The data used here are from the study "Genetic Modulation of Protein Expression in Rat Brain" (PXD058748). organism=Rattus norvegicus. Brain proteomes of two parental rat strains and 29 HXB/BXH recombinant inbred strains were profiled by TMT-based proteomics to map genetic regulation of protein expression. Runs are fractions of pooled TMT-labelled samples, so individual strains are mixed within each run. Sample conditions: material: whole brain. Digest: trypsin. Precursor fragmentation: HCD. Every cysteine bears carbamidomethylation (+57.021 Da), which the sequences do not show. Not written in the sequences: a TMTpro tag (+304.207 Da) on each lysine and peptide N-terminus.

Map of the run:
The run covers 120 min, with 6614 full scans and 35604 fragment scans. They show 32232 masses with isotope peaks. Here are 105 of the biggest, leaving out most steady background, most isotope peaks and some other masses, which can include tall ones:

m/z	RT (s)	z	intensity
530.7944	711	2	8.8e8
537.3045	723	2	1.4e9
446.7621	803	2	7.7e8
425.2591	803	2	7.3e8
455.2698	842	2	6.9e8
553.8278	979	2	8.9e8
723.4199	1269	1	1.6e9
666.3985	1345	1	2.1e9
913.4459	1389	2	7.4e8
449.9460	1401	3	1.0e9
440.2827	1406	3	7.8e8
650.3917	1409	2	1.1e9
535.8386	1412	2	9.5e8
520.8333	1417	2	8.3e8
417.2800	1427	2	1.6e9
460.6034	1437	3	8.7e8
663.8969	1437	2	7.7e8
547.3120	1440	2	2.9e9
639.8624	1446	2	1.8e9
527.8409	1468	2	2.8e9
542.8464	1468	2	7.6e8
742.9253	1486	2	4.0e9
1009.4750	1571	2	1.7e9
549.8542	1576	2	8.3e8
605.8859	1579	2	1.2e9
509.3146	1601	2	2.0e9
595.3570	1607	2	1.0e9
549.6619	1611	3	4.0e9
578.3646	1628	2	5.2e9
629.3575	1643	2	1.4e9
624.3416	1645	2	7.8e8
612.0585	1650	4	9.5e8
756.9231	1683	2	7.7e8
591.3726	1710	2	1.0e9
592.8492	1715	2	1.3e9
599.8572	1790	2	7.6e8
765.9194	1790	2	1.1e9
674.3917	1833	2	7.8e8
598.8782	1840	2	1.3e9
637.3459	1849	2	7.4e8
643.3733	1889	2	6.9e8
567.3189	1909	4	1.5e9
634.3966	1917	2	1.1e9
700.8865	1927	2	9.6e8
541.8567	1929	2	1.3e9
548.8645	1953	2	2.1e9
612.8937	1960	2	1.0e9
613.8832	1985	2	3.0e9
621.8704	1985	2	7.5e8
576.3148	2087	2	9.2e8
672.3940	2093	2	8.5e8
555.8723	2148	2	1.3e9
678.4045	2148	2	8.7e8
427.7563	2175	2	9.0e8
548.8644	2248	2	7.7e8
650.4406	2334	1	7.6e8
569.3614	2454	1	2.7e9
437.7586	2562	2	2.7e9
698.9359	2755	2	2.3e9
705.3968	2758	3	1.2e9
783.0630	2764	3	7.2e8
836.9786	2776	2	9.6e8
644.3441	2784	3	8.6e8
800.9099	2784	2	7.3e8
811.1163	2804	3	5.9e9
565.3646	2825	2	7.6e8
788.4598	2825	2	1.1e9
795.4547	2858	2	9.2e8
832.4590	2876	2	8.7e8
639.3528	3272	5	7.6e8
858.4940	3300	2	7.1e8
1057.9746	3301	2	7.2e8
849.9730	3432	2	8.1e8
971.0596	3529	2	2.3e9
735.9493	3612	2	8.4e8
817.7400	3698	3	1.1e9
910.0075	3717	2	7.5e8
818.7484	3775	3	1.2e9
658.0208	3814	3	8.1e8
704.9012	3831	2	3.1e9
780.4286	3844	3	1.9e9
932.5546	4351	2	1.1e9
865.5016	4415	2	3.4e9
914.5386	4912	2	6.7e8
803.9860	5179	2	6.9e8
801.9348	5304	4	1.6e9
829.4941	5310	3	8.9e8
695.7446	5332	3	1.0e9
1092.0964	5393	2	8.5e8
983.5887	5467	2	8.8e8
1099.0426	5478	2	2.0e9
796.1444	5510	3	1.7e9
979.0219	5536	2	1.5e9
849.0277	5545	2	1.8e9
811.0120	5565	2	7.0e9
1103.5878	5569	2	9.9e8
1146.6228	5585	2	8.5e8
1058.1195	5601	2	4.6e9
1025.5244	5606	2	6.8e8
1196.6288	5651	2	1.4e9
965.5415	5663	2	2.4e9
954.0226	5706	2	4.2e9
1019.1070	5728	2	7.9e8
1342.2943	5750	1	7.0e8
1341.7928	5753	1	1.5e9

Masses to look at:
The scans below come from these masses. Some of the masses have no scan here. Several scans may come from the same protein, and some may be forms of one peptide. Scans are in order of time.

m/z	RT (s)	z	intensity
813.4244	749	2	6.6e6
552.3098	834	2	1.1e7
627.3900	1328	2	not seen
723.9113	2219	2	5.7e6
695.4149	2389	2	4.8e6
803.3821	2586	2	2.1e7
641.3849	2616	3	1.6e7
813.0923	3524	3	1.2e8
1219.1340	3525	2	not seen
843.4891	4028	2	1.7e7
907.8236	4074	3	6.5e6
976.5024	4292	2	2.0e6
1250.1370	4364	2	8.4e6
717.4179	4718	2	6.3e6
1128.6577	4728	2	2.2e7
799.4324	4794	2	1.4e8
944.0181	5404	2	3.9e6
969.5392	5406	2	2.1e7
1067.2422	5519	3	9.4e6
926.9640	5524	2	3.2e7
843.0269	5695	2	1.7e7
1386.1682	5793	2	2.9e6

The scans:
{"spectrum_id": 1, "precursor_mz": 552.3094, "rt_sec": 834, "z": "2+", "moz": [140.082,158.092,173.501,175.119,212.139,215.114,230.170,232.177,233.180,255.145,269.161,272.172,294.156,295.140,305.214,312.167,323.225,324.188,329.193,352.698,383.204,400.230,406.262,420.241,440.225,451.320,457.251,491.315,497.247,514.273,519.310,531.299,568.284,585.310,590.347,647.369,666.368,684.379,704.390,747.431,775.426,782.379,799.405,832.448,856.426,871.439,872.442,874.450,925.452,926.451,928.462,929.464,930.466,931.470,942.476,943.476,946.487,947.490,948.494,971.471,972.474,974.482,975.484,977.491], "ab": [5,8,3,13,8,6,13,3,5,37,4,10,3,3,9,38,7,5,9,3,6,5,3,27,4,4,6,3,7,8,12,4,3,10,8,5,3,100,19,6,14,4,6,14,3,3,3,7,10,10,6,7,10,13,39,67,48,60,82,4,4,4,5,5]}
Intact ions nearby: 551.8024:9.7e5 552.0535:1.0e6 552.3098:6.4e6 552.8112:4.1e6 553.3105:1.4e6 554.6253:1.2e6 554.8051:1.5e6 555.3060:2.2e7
Fragment assignments: y1-NH3 (158.092), y1 (175.119), y2-NH3 (255.145), y2 (272.172), intact tag (305.214), y3-NH3 (312.167), y3 (329.193), y4-NH3 (383.204), y4 (400.230), b1 (420.241), y5-NH3 (440.225), y5 (457.251), a2 (491.315), y6-NH3 (497.247), y6 (514.273), b2 (519.310), y7-NH3 (568.284), y7 (585.310), b3 (590.347), b4 (647.369), y8 (684.379), b5 (704.390), a6 (747.431), b6 (775.426), b7 (832.448)
Best hit: DVAGGAGPR
Conf.: 0.99
Protein: Kinesin light chain (Klc2, A0A8I5Y868)

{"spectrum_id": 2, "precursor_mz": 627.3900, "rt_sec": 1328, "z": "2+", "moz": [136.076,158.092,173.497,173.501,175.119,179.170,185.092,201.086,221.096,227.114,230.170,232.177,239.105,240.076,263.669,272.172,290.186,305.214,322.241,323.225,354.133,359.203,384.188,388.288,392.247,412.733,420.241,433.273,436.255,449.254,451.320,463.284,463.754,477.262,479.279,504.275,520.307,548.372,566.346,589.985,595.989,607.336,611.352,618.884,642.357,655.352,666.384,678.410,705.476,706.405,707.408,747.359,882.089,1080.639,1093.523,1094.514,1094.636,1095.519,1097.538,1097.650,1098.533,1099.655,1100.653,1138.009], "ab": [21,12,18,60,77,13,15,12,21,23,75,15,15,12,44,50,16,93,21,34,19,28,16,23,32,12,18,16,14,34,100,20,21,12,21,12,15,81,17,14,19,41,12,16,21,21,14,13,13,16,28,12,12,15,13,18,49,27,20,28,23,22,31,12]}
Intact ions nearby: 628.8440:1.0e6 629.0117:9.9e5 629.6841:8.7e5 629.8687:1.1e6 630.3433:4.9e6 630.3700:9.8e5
Fragment assignments: intact tag (305.214), b1 (392.247), y1 (451.320), b2 (463.284), b3 (520.307), y2 (548.372), b4 (607.336), a5 (678.410), b5 (706.405)
Best hit: SAGSVPK
Conf.: 0.98
Protein: Cytospin-A (Specc1l, Q2KN99)

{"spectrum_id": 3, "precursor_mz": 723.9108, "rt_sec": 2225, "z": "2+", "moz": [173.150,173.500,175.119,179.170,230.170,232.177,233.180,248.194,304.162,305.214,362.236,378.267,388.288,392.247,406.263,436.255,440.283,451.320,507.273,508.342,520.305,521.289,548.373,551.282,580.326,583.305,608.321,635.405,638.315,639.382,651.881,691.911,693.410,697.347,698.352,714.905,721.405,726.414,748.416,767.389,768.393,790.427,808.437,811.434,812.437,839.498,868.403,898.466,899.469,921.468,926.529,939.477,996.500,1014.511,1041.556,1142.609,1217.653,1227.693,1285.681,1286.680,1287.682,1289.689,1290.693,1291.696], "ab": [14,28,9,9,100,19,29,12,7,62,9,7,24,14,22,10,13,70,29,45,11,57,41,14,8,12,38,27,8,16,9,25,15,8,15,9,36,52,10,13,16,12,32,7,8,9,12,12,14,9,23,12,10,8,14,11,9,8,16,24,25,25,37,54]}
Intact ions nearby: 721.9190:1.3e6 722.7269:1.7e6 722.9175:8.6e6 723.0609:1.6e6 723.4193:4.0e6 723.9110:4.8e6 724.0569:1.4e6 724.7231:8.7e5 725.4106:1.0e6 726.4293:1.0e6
Fragment assignments: intact tag (305.214), a1 (378.267), b1 (406.263), y1 (451.320), y2 (508.342), b2 (521.289), a3 (580.326), b3 (608.321), y3 (639.382), a4 (693.410), parent-H2O++ (714.905), b4 (721.405), y4 (726.414), b5-H2O (790.427), b5 (808.437), y5 (839.498), b6-H2O (921.468), y6 (926.529), b6 (939.477), b7 (996.500), y7 (1041.556)
Best hit: TDSISMGK
Conf.: 0.99
Protein: Optineurin (Optn, Q8R5M4)

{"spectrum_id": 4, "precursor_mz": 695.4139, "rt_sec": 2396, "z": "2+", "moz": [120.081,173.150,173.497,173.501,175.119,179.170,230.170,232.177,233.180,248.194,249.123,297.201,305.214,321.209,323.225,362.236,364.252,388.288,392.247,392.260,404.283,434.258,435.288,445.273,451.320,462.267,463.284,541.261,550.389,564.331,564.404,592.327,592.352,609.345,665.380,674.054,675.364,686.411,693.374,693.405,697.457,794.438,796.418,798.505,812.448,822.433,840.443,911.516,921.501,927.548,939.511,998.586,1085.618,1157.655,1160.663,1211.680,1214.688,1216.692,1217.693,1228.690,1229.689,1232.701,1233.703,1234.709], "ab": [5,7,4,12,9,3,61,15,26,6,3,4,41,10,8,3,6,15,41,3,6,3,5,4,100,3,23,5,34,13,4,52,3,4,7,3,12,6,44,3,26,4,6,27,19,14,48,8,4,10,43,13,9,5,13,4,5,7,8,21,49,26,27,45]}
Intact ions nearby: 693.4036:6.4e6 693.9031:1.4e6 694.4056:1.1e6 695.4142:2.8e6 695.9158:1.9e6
Fragment assignments: imm F (120.081), int(TF) (249.123), intact tag (305.214), a2 (435.288), b2-H2O (445.273), y1 (451.320), b2 (463.284), y2 (550.389), a3 (564.331), b3 (592.327), a4 (665.380), b4-H2O (675.364), parent-H2O++ (686.411), b4 (693.374), y3 (697.457), y4 (798.505), a5 (812.448), b5-H2O (822.433), b5 (840.443), a6 (911.516), b6-H2O (921.501), y5 (927.548), b6 (939.511)
Best hit: TGETFVK
Conf.: 0.95
Protein: Dedicator of cyto-kinesis 1 (Dock1, A0ABK0LYE1)

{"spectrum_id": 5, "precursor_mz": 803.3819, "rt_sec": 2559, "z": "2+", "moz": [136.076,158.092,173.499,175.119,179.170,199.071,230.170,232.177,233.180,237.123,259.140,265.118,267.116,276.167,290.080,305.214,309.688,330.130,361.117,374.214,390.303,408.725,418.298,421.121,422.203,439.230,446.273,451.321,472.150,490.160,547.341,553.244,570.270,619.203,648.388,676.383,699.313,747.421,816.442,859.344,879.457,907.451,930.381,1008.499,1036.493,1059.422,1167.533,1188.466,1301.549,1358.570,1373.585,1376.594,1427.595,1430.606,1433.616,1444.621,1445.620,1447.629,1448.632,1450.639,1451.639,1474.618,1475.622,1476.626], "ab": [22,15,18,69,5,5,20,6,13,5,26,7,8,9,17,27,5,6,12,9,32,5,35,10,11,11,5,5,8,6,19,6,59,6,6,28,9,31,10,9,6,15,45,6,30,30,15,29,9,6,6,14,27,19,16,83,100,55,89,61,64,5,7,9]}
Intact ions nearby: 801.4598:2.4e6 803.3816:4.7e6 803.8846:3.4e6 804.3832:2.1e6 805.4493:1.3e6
Fragment assignments: imm Y (136.076), y1-NH3 (158.092), y1 (175.119), int(YT-CO) (237.123), y2-NH3 (259.140), int(YT) (265.118), y2 (276.167), int(CE) (290.080), intact tag (305.214), int(EEA) (330.130), int(EAC) (361.117), a1 (390.303), b1 (418.298), int(CEM) (421.121), y3-NH3 (422.203), y3 (439.230), int(EEAC) (490.160), b2 (547.341), y4-NH3 (553.244), y4 (570.270), a3 (648.388), b3 (676.383), y5 (699.313), b4 (747.421), y6 (859.344), a5 (879.457), b5 (907.451), y7 (930.381), a6 (1008.499), b6 (1036.493), y8 (1059.422), b7 (1167.533), y9 (1188.466)
Best hit: IEEACEMYTR
Conf.: 0.99
Protein: Beta-soluble NSF attachment protein (Napb, P85969)

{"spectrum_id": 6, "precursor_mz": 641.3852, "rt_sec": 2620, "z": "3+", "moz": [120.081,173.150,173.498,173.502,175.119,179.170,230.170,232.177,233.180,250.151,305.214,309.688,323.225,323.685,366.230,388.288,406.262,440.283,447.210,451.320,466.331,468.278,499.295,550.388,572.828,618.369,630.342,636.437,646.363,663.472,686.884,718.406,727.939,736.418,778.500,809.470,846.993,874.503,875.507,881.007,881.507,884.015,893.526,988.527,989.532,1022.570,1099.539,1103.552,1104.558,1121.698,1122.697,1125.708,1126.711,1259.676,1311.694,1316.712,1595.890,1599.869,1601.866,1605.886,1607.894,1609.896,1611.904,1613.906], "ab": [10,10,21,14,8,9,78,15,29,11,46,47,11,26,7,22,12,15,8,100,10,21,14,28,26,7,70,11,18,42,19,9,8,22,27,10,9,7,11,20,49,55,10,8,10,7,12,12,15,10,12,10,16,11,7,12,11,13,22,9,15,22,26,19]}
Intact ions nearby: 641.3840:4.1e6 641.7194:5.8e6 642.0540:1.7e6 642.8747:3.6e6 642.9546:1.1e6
Fragment assignments: intact tag (305.214), a1 (440.283), y1 (451.320), b1 (468.278), y2 (550.388), b4++ (572.828), b5++ (630.342), y3 (663.472), b6++ (686.884), y7++ (727.939), b7++ (736.418), y4 (778.500), y5 (893.526), y6 (1022.570), b5 (1259.676)
Best hit: YKEDDLVK
Conf.: 0.99
Protein: Transmembrane protein 63B (Tmem63b, A0ABK0LLA6)

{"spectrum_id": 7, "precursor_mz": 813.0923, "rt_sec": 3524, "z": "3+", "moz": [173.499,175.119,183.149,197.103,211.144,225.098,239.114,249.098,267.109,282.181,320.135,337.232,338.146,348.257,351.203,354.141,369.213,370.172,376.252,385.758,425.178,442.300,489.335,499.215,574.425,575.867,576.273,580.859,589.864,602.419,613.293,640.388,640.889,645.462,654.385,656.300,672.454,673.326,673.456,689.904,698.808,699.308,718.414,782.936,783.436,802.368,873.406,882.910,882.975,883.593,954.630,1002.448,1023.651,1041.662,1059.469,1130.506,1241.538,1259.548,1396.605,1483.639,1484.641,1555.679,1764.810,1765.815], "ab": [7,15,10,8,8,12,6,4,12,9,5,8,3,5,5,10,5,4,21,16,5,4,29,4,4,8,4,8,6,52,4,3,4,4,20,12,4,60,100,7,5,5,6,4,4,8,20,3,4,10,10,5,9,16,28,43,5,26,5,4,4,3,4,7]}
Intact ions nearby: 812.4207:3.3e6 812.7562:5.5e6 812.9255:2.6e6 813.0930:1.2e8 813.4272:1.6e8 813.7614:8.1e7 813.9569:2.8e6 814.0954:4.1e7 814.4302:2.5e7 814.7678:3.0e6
Fragment assignments: y1 (175.119), int(PL-CO) (183.149), int(SH-CO) (197.103), int(PL) (211.144), int(SH) (225.098), int(HE-CO) (239.114), int(HE-H2O) (249.098), int(HE) (267.109), int(LAP) (282.181), int(HEA-H2O) (320.135), int(HEA) (338.146), a1 (348.257), int(SHE) (354.141), int(PLAS) (369.213), int(PGSQ) (370.172), b1 (376.252), int(ASHE) (425.178), b2 (489.335), int(PGSQE) (499.215), a3 (574.425), y5 (576.273), b9-H2O++ (580.859), b9++ (589.864), b3 (602.419), a4 (645.462), b10++ (654.385), y6-NH3 (656.300), y6 (673.326), b4 (673.456), b11++ (689.904), y13++ (698.808), y13++ isotope (699.308), b12++ (718.414), b13++ (782.936), b13++ isotope (783.436), y7 (802.368), y8 (873.406), y17++ (882.910), b15++ (882.975), b6 (883.593), b7 (954.630), y9 (1002.448), b8-H2O (1023.651), b8 (1041.662), y10 (1059.469), y11 (1130.506), y12-H2O (1241.538), y12 (1259.548), y13 (1396.605), y14 (1483.639), y14 isotope (1484.641), y17 (1764.810), y17 isotope (1765.815)
Best hit: ALLAPLASHEAGEAEPGSQER
Conf.: 0.99
Protein: Kinesin light chain (Klc2, A0A8I5Y868)

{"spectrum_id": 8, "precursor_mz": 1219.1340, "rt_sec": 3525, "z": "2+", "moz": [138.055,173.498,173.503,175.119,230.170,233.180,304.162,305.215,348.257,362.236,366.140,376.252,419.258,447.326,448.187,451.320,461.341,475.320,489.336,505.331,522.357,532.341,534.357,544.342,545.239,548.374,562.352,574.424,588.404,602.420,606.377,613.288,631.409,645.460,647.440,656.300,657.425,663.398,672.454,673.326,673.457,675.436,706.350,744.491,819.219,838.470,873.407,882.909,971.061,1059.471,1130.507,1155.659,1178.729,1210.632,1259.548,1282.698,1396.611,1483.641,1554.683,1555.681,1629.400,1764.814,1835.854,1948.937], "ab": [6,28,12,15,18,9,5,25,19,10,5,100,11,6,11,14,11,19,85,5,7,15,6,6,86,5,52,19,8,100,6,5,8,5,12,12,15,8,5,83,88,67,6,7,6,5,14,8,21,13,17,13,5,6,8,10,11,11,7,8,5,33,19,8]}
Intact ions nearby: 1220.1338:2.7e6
Same neutral mass as scan 7, at another charge and at about the same time. Shared peaks include scan 7's y8, y10, y11, y12, y13, y14, y17 and y17++.
Fragment assignments: y1 (175.119), y2 (304.162), intact tag (305.215), a1 (348.257), b1 (376.252), a2 (461.341), b2 (489.336), a3 (574.424), b3 (602.420), a4 (645.460), y6-NH3 (656.300), y6 (673.326), b4 (673.457), y8 (873.407), y17++ (882.909), y10 (1059.471), y11 (1130.507), b9 (1178.729), parent-NH3++ (1210.632), y12 (1259.548), y13 (1396.611), y14 (1483.641), y15 (1554.683), y15 isotope (1555.681), y17 (1764.814), y18 (1835.854), y19 (1948.937)
Best hit: ALLAPLASHEAGEAEPGSQER
Conf.: 0.99
Protein: Kinesin light chain (Klc2, A0A8I5Y868)

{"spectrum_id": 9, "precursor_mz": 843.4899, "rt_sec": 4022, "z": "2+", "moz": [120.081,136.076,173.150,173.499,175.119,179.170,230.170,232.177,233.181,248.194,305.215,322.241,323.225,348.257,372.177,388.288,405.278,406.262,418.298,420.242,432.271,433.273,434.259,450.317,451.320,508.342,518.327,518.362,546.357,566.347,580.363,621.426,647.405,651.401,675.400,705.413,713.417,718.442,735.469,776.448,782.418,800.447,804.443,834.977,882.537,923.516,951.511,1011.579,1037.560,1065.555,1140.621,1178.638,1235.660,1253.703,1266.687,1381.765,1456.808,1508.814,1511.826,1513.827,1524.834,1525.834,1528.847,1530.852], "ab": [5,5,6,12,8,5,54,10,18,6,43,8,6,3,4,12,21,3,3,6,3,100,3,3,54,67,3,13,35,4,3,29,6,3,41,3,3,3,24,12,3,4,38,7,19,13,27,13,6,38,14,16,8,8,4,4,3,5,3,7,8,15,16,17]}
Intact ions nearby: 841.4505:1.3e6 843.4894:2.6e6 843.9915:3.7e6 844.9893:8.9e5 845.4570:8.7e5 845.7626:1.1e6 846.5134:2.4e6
Fragment assignments: imm F (120.081), intact tag (305.215), int(IEE) (372.177), a1 (405.278), b1 (433.273), y1 (451.320), y2 (508.342), a2 (518.362), b2 (546.357), y3 (621.426), a3 (647.405), b3 (675.400), y4-NH3 (718.442), y4 (735.469), a4 (776.448), b4 (804.443), parent-NH3++ (834.977), y5 (882.537), a5 (923.516), b5 (951.511), y6 (1011.579), a6 (1037.560), b6 (1065.555), y7 (1140.621), b7 (1178.638), b8 (1235.660), y8 (1253.703)
Best hit: QIEEFNLGK
Conf.: 0.99
Protein: Small ribosomal subunit protein uS9m (Mrps9, A6INQ7)

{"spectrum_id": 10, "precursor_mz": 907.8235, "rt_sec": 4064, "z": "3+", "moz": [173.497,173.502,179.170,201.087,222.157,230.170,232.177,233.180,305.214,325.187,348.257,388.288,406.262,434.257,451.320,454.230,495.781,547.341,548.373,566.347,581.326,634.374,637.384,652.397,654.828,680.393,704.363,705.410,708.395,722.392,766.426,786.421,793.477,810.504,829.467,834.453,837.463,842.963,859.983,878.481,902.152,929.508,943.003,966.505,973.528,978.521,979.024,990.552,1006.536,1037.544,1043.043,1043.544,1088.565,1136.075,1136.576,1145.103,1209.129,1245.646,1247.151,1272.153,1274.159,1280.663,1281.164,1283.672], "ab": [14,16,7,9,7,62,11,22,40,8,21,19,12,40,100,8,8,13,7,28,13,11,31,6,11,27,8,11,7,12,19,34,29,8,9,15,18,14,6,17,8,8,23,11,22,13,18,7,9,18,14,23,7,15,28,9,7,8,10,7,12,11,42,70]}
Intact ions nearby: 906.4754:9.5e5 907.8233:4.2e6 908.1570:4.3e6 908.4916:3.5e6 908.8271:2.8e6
Fragment assignments: int(AE) (201.087), intact tag (305.214), int(PLN) (325.187), a1 (406.262), b1 (434.257), y1 (451.320), int(PLNE) (454.230), b6++ (495.781), b2 (547.341), y2 (566.347), b3 (634.374), y3 (637.384), y10++ (704.363), b4 (705.410), b10++ (722.392), y4 (766.426), b11++ (786.421), b5 (834.453), y5 (837.463), b12++ (842.963), b13++ (878.481), parent-NH3+++ (902.152), b14++ (943.003), y6 (966.505), b6-NH3 (973.528), b15++ (978.521), b15++ isotope (979.024), b6 (990.552), y7 (1037.544), b16++ (1043.043), b16++ isotope (1043.544), b18++ (1136.075), b18++ isotope (1136.576)
Best hit: ELSAERPLNEQIAEAEADK
Conf.: 0.99
Protein: Secretogranin-3 (Scg3, P47868)

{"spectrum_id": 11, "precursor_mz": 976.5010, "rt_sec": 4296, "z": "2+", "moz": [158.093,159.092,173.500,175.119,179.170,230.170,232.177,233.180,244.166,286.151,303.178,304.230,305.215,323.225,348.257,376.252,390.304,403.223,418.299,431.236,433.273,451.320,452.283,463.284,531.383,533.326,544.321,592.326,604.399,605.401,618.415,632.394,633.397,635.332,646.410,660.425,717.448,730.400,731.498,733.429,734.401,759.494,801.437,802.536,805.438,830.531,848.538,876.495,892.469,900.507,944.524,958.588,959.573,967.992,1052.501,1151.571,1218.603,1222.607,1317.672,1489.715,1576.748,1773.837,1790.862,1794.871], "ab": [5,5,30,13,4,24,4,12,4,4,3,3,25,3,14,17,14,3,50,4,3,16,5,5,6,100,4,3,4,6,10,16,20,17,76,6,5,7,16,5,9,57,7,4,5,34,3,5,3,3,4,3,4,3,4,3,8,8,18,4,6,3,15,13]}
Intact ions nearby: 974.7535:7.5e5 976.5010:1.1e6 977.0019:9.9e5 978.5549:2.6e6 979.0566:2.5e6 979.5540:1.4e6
Fragment assignments: y1-NH3 (158.093), imm W (159.092), y1 (175.119), y2-NH3 (286.151), y2 (303.178), intact tag (305.215), a1 (348.257), b1 (376.252), y3 (431.236), b2 (463.284), y4 (544.321), b4 (635.332), y5 (730.400), b5 (734.401), y6 (801.437), b6 (805.438), b7 (892.469), y7 (900.507), parent-NH3++ (967.992), b8 (1052.501), b9 (1151.571), y10 (1218.603), b10 (1222.607), y11 (1317.672), y13 (1489.715), y14 (1576.748)
Best hit: ASGDVASCVAWLQQR
Conf.: 0.99
Protein: Spermatogenesis associated 2-like (Spata2L, A0ABK0M6R4)

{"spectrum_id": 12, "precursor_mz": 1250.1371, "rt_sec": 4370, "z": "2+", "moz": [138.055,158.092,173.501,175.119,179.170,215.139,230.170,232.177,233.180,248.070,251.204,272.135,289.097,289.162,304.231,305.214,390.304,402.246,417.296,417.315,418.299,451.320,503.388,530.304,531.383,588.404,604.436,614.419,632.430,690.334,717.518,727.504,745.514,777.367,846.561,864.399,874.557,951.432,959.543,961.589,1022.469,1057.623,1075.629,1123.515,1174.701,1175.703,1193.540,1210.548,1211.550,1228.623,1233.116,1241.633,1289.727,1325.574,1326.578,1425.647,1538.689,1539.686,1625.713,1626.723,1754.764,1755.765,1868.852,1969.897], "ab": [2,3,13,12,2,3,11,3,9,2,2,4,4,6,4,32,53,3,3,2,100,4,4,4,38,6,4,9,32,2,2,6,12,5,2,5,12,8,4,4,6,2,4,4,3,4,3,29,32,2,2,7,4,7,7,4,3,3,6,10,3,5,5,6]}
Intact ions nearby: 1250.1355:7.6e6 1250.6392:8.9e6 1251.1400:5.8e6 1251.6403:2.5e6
Fragment assignments: y1-NH3 (158.092), y1 (175.119), int(LT) (215.139), int(SC) (248.070), y2-NH3 (272.135), int(CQ) (289.097), y2 (289.162), intact tag (305.214), a1 (390.304), y3 (402.246), b1 (418.299), a2 (503.388), y4 (530.304), b2 (531.383), a3 (604.436), b3-H2O (614.419), b3 (632.430), y5 (690.334), a4 (717.518), b4-H2O (727.504), b4 (745.514), y6 (777.367), a5 (846.561), y7 (864.399), b5 (874.557), y8 (951.432), b6 (961.589), y9 (1022.469), b7-H2O (1057.623), b7 (1075.629), y10 (1123.515), b8 (1174.701), b8 isotope (1175.703), y11 (1210.548), y11 isotope (1211.550), parent-NH3++ (1241.633), b9 (1289.727), y12 (1325.574), y12 isotope (1326.578), y14 (1538.689), y14 isotope (1539.686), y15 (1625.713), y15 isotope (1626.723), y16 (1754.764), y16 isotope (1755.765)
Best hit: ILTLESNVDSTASSSCQINR
Conf.: 0.99
Protein: Striatin (Strn, P70483)

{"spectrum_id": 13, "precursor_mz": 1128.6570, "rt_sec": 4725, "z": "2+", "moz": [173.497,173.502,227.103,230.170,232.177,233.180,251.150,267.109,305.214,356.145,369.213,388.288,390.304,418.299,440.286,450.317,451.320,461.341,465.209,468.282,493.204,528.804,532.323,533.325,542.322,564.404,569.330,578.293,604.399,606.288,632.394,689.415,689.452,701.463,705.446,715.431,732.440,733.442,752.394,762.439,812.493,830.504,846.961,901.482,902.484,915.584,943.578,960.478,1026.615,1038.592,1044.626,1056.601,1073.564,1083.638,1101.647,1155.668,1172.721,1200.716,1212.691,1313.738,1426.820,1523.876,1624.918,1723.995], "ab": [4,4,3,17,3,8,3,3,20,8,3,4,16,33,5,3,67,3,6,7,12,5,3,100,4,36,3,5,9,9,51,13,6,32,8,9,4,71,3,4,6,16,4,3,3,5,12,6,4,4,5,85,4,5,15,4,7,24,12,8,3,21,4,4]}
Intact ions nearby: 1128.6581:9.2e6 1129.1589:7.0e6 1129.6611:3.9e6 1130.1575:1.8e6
Fragment assignments: int(PE) (227.103), int(HI) (251.150), int(EH) (267.109), intact tag (305.214), int(PEE) (356.145), int(PLTG) (369.213), a1 (390.304), b1 (418.299), y1 (451.320), int(PLTGV) (468.282), int(PEEH) (493.204), b2 (533.325), y2 (564.404), y7-H2O++ (569.330), a3 (604.399), int(PEEHI) (606.288), b3 (632.394), y3 (701.463), a4 (705.446), b4-H2O (715.431), b4 (733.442), y11++ (762.439), y4-H2O (812.493), b13++ (846.961), a6 (915.584), b6 (943.578), b7-H2O (1026.615), y6-H2O (1038.592), b7 (1044.626), y6 (1056.601), b8-H2O (1083.638), b8 (1101.647), y7 (1155.668), a9 (1172.721), b9 (1200.716), y8 (1212.691), y9 (1313.738), b11 (1426.820), y11 (1523.876), y12 (1624.918), y13 (1723.995)
Best hit: LDVTPLTGVPEEHIK
Conf.: 0.99
Protein: NADH dehydrogenase [ubiquinone] iron-sulfur protein 4, mitochondrial (Ndufs4, Q5XIF3)

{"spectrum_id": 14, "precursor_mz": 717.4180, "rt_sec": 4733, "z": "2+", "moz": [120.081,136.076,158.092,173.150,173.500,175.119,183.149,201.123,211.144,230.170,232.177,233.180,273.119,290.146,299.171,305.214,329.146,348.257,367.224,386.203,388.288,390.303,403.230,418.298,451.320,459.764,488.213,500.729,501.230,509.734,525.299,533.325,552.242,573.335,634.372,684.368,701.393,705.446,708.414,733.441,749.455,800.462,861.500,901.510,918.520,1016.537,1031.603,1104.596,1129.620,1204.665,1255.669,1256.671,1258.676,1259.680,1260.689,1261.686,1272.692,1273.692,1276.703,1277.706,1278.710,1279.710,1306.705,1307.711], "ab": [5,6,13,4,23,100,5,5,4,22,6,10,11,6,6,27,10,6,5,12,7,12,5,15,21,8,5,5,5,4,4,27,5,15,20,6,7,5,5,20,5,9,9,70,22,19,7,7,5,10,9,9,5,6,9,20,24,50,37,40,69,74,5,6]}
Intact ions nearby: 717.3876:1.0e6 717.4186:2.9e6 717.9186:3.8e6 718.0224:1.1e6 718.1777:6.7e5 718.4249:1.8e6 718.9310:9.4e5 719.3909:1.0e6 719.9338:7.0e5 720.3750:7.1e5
Fragment assignments: y1-NH3 (158.092), y1 (175.119), int(TV) (201.123), y2-NH3 (273.119), y2 (290.146), int(QGI) (299.171), intact tag (305.214), y3-NH3 (386.203), a1 (390.303), y3 (403.230), b1 (418.298), b2 (533.325), y5 (573.335), b3 (634.372), y6-NH3 (684.368), y6 (701.393), a4 (705.446), parent-H2O++ (708.414), b4 (733.441), y7 (800.462), b5 (861.500), y8 (901.510), b6 (918.520), y9 (1016.537), b7 (1031.603)
Best hit: LDTVQGILDR
Conf.: 0.99
Protein: Charged multivesicular body protein 7 (Chmp7, D4A7H9)

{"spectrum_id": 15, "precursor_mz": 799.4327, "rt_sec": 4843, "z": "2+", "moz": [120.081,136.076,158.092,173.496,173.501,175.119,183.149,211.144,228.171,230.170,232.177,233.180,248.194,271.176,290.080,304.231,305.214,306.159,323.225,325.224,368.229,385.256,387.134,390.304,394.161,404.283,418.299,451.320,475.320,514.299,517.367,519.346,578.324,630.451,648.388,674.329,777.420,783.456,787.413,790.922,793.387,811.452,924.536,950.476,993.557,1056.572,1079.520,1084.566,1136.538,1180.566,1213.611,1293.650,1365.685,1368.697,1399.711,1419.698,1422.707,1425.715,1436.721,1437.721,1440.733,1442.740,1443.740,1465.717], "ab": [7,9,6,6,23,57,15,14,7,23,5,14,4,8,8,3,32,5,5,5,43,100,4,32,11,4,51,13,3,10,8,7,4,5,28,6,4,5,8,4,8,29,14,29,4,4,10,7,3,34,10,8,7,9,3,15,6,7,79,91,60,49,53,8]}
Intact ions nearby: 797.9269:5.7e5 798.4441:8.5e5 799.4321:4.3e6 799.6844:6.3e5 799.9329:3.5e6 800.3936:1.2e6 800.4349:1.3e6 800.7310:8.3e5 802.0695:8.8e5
Fragment assignments: imm Y (136.076), y1-NH3 (158.092), y1 (175.119), int(PL-CO) (183.149), int(PL) (211.144), y2-NH3 (271.176), int(CE) (290.080), intact tag (305.214), y3-NH3 (368.229), y3 (385.256), int(CEP) (387.134), a1 (390.304), int(TEY) (394.161), b1 (418.299), y4 (514.299), b2 (519.346), b3 (648.388), y5 (674.329), a4 (783.456), y6 (787.413), parent-NH3++ (790.922), b4 (811.452), b5 (924.536), y7 (950.476), a6 (1056.572), y8 (1079.520), b6 (1084.566), y9 (1180.566), b7 (1213.611)
Best hit: ITEYLCEPLR
Conf.: 0.99
Protein: AP-1 complex subunit beta-1 (Ap1b1, P52303) (or a close relative)

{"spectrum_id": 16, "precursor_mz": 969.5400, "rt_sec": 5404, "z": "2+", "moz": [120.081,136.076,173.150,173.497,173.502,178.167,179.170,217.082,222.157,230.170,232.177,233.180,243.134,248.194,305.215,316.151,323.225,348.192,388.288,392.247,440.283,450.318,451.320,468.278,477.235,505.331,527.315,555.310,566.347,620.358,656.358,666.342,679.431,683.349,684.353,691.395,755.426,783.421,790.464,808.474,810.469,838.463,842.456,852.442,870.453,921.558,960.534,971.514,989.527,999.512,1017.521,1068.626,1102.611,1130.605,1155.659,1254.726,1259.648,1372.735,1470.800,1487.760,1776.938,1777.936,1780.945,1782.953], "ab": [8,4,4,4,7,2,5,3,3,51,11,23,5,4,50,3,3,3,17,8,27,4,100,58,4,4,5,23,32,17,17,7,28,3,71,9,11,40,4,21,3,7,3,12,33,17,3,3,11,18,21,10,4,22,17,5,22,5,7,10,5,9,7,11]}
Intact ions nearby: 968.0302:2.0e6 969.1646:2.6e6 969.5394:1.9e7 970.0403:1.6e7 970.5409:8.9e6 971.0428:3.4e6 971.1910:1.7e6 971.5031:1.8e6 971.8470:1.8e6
Fragment assignments: imm F (120.081), imm Y (136.076), int(SE) (217.082), int(LE) (243.134), intact tag (305.215), int(SEV) (316.151), int(SFL) (348.192), a1 (440.283), y1 (451.320), b1 (468.278), int(SFLE) (477.235), a2 (527.315), b2 (555.310), y2 (566.347), a3 (656.358), b3-H2O (666.342), y3 (679.431), b3 (684.353), a4 (755.426), b4 (783.421), y4-H2O (790.464), y4 (808.474), a5 (842.456), b5-H2O (852.442), b5 (870.453), y5 (921.558), parent-H2O++ (960.534), a6 (989.527), b6-H2O (999.512), b6 (1017.521), y6 (1068.626), a7 (1102.611), b7 (1130.605), y7 (1155.659), y8 (1254.726), b8 (1259.648), b9 (1372.735), y10 (1470.800), b10 (1487.760)
Best hit: YSEVSFLELDK
Conf.: 0.99
Protein: Nuclear receptor binding protein 2 (Nrbp2, D3ZA69)

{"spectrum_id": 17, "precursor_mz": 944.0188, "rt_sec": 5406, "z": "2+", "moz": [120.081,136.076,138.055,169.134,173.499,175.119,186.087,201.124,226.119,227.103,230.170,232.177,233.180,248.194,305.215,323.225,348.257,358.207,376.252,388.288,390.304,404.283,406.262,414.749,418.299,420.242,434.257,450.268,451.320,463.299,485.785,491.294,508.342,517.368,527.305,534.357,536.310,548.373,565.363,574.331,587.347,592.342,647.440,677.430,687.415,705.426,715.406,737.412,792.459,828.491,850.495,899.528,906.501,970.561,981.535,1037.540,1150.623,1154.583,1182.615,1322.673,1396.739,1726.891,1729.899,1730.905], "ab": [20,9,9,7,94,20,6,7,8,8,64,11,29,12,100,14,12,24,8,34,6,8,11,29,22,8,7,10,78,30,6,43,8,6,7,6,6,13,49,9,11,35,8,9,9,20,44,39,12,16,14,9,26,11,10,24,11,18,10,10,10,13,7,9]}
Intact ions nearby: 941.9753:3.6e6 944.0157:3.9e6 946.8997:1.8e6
Fragment assignments: intact tag (305.215), y1 (451.320), a1 (463.299), b1 (491.294), y2 (565.363), b2-H2O (574.331), b2 (592.342), a3 (677.430), b3-H2O (687.415), b3 (705.426), y4 (737.412), b4 (792.459), y5 (850.495), b5 (906.501), y6 (981.535), b6 (1037.540), b7 (1150.623), y8 (1182.615), b9 (1322.673), y10 (1396.739)
Best hit: WTLSNMLGDNK
Conf.: 0.99
Protein: Charged multivesicular body protein 7 (Chmp7, D4A7H9)

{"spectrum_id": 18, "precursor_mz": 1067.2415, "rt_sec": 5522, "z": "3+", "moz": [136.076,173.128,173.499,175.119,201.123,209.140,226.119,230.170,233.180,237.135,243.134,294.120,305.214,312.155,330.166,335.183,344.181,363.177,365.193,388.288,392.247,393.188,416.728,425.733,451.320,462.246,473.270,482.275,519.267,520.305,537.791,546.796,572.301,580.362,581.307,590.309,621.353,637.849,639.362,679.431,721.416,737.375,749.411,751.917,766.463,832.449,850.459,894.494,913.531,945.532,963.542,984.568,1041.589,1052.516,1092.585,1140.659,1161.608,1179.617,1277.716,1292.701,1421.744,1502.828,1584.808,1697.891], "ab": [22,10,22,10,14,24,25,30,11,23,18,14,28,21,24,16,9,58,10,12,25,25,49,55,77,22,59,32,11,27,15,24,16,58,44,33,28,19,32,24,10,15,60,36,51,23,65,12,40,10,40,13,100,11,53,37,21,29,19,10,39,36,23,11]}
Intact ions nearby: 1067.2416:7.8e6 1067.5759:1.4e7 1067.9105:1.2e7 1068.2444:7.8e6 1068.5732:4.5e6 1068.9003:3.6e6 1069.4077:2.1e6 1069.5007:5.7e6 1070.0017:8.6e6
Fragment assignments: imm Y (136.076), int(SL-CO) (173.128), int(SL) (201.123), int(HV-CO) (209.140), int(PQ) (226.119), int(HV) (237.135), int(LE) (243.134), intact tag (305.214), int(LES-H2O) (312.155), int(LES) (330.166), int(TLE) (344.181), int(PQH) (363.177), int(QHV) (365.193), b1 (392.247), y1 (451.320), int(PQHV) (462.246), int(PQHVG) (519.267), b2 (520.305), y2 (580.362), b3 (621.353), y9++ (639.362), y3 (679.431), a4 (721.416), b4 (749.411), y11++ (751.917), y4 (766.463), b5-H2O (832.449), b5 (850.459), y5 (913.531), b6-H2O (945.532), b6 (963.542), y6 (984.568), y7 (1041.589), b7 (1092.585), y8 (1140.659), b8-H2O (1161.608), b8 (1179.617), y9 (1277.716), b9 (1292.701), b10 (1421.744), y11 (1502.828), b11 (1584.808), b12 (1697.891)
Best hit: SQTQTLESLEYIPQHVGAFSVEK
Conf.: 0.99
Protein: Alsin (Als2, P0C5Y8)

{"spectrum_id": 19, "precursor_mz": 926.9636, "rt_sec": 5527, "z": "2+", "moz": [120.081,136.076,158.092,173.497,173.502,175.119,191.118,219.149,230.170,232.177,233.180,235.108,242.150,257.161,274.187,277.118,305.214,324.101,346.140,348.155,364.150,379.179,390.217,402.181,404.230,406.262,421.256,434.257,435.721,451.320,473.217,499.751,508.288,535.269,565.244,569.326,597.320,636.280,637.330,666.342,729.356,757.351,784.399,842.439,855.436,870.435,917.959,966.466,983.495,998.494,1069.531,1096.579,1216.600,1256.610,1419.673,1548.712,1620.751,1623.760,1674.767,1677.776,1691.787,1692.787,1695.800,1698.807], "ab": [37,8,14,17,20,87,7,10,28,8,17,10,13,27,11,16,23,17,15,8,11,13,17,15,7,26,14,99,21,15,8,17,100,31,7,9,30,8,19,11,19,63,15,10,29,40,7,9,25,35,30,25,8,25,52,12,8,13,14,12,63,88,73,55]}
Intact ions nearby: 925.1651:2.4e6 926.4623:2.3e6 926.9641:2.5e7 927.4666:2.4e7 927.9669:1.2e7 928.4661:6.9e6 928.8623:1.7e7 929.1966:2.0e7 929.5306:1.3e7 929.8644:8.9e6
Fragment assignments: imm F (120.081), imm Y (136.076), y1-NH3 (158.092), y1 (175.119), int(SF) (235.108), int(IQ) (242.150), y2-NH3 (257.161), y2 (274.187), int(FE) (277.118), intact tag (305.214), int(YC) (324.101), int(FES-H2O) (346.140), int(AFE) (348.155), int(FES) (364.150), int(CIQ) (402.181), y3-NH3 (404.230), a1 (406.262), y3 (421.256), b1 (434.257), int(CIQA) (473.217), y4 (508.288), int(YCIQ) (565.244), a2 (569.326), b2 (597.320), y5 (637.330), a3 (729.356), b3 (757.351), y6 (784.399), a4 (842.439), y7 (855.436), b4 (870.435), parent-H2O++ (917.959), y8-NH3 (966.466), y8 (983.495), b5 (998.494), b6 (1069.531), y9 (1096.579), b7 (1216.600), y10 (1256.610), y11 (1419.673)
Best hit: EYCIQAFESFVR
Conf.: 0.99
Protein: Cullin-associated NEDD8-dissociated protein 1 (Cand1, P97536)

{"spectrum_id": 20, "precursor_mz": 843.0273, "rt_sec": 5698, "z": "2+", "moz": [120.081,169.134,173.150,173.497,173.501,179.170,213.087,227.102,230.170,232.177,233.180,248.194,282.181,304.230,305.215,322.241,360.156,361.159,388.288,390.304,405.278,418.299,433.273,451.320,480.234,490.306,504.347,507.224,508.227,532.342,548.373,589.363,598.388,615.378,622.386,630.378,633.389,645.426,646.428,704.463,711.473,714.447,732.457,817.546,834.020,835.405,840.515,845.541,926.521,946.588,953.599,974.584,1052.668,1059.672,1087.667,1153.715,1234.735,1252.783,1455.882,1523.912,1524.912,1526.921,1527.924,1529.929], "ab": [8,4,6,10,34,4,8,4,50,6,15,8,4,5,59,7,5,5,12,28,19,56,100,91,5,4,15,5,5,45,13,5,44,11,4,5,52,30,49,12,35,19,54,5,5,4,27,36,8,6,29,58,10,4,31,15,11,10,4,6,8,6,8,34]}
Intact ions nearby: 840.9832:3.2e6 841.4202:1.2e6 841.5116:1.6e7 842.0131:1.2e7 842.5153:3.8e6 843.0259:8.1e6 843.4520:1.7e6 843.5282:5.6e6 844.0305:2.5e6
Fragment assignments: imm F (120.081), intact tag (305.215), a1 (405.278), b1 (433.273), y1 (451.320), a2 (504.347), b2 (532.342), y2 (598.388), b3-H2O (615.378), b3 (633.389), a4 (704.463), y3 (711.473), b4-H2O (714.447), b4 (732.457), a5 (817.546), parent-H2O++ (834.020), y4 (840.515), b5 (845.541), a6 (946.588), y5 (953.599), b6 (974.584), y6 (1052.668), a7 (1059.672), b7 (1087.667), y7 (1153.715), b8 (1234.735), y8 (1252.783)
Best hit: QVTVLELFK
Conf.: 0.99
Protein: Solute carrier family 2, facilitated glucose transporter member 3 (Slc2a3, Q07647)

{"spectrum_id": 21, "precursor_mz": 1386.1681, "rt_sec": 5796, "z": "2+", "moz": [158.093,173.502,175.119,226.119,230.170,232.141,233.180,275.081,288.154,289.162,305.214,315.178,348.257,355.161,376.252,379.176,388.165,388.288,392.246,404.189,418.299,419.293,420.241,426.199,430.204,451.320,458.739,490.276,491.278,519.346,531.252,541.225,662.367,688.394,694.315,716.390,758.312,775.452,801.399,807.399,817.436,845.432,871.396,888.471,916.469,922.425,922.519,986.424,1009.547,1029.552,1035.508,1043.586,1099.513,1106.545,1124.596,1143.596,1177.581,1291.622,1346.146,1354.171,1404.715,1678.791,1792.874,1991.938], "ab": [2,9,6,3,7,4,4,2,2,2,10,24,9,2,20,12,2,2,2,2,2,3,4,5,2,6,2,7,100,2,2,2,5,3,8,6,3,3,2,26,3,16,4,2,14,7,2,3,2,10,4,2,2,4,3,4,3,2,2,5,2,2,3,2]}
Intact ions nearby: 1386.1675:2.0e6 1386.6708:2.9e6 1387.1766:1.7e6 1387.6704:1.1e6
Fragment assignments: y1-NH3 (158.093), y1 (175.119), int(PQ) (226.119), y2 (232.141), int(NC) (275.081), intact tag (305.214), y3-CH4SO (315.178), a1 (348.257), int(PQE) (355.161), b1 (376.252), y3 (379.176), int(INC) (388.165), int(PQEA) (426.199), y4-CH4SO (430.204), b2 (491.278), y5-CH4SO (531.252), a4 (688.394), y6-CH4SO (694.315), b4 (716.390), y6 (758.312), y7-CH4SO (807.399), a5 (817.436), b5 (845.432), y7 (871.396), a6 (888.471), b6 (916.469), y8-CH4SO (922.425), y8 (986.424), b7 (1029.552), y9-CH4SO (1035.508), y9 (1099.513), y10-CH4SO (1106.545), b8 (1143.596), y11-CH4SO (1177.581), y12-CH4SO (1291.622), parent-CH4SO++ (1354.171), y13-CH4SO (1404.715), y15-CH4SO (1678.791), y18-CH4SO (1991.938)
Best hit: ADPQEAINCLNAAIDIYTDM(+15.99)GR
Conf.: 0.99
Protein: Beta-soluble NSF attachment protein (Napb, P85969)

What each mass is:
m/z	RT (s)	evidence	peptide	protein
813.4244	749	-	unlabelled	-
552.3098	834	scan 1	DVAGGAGPR	Klc2
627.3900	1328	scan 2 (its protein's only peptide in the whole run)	SAGSVPK	Specc1l (rests on one peptide)
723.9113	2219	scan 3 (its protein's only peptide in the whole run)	TDSISMGK	Optn (rests on one peptide)
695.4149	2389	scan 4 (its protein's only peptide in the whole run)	TGETFVK	Dock1 (rests on one peptide)
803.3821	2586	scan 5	IEEACEMYTR	Napb
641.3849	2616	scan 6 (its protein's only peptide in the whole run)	YKEDDLVK	Tmem63b (rests on one peptide)
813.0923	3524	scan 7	ALLAPLASHEAGEAEPGSQER	Klc2
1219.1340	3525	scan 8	ALLAPLASHEAGEAEPGSQER	Klc2
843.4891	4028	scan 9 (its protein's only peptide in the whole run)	QIEEFNLGK	Mrps9 (rests on one peptide)
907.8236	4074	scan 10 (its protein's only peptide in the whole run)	ELSAERPLNEQIAEAEADK	Scg3 (rests on one peptide)
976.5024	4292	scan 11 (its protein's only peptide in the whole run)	ASGDVASCVAWLQQR	Spata2L (rests on one peptide)
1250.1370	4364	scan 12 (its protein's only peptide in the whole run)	ILTLESNVDSTASSSCQINR	Strn (rests on one peptide)
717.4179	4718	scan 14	LDTVQGILDR	Chmp7
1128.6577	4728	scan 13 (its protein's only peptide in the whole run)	LDVTPLTGVPEEHIK	Ndufs4 (rests on one peptide)
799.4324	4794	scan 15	ITEYLCEPLR	Ap1b1 (or a close relative)
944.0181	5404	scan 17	WTLSNMLGDNK	Chmp7
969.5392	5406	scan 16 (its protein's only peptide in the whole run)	YSEVSFLELDK	Nrbp2 (rests on one peptide)
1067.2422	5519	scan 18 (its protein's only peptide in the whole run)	SQTQTLESLEYIPQHVGAFSVEK	Als2 (rests on one peptide)
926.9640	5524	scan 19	EYCIQAFESFVR	Cand1
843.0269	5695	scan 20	QVTVLELFK	Slc2a3
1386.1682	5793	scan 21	ADPQEAINCLNAAIDIYTDM(+15.99)GR	Napb

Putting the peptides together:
- Scans 1, 7 and 8: 2 peptides of Kinesin light chain (Klc2, A0A8I5Y868). These scans cover residues 107-127 and 580-588 of its 692 residues.
- Scans 5 and 21: 2 peptides of Beta-soluble NSF attachment protein (Napb, P85969). These scans cover residues 38-47 and 95-116 of its 297 residues.
- Scans 14 and 17: 2 peptides of Charged multivesicular body protein 7 (Chmp7, D4A7H9). These scans cover residues 133-143 and 302-311 of its 450 residues.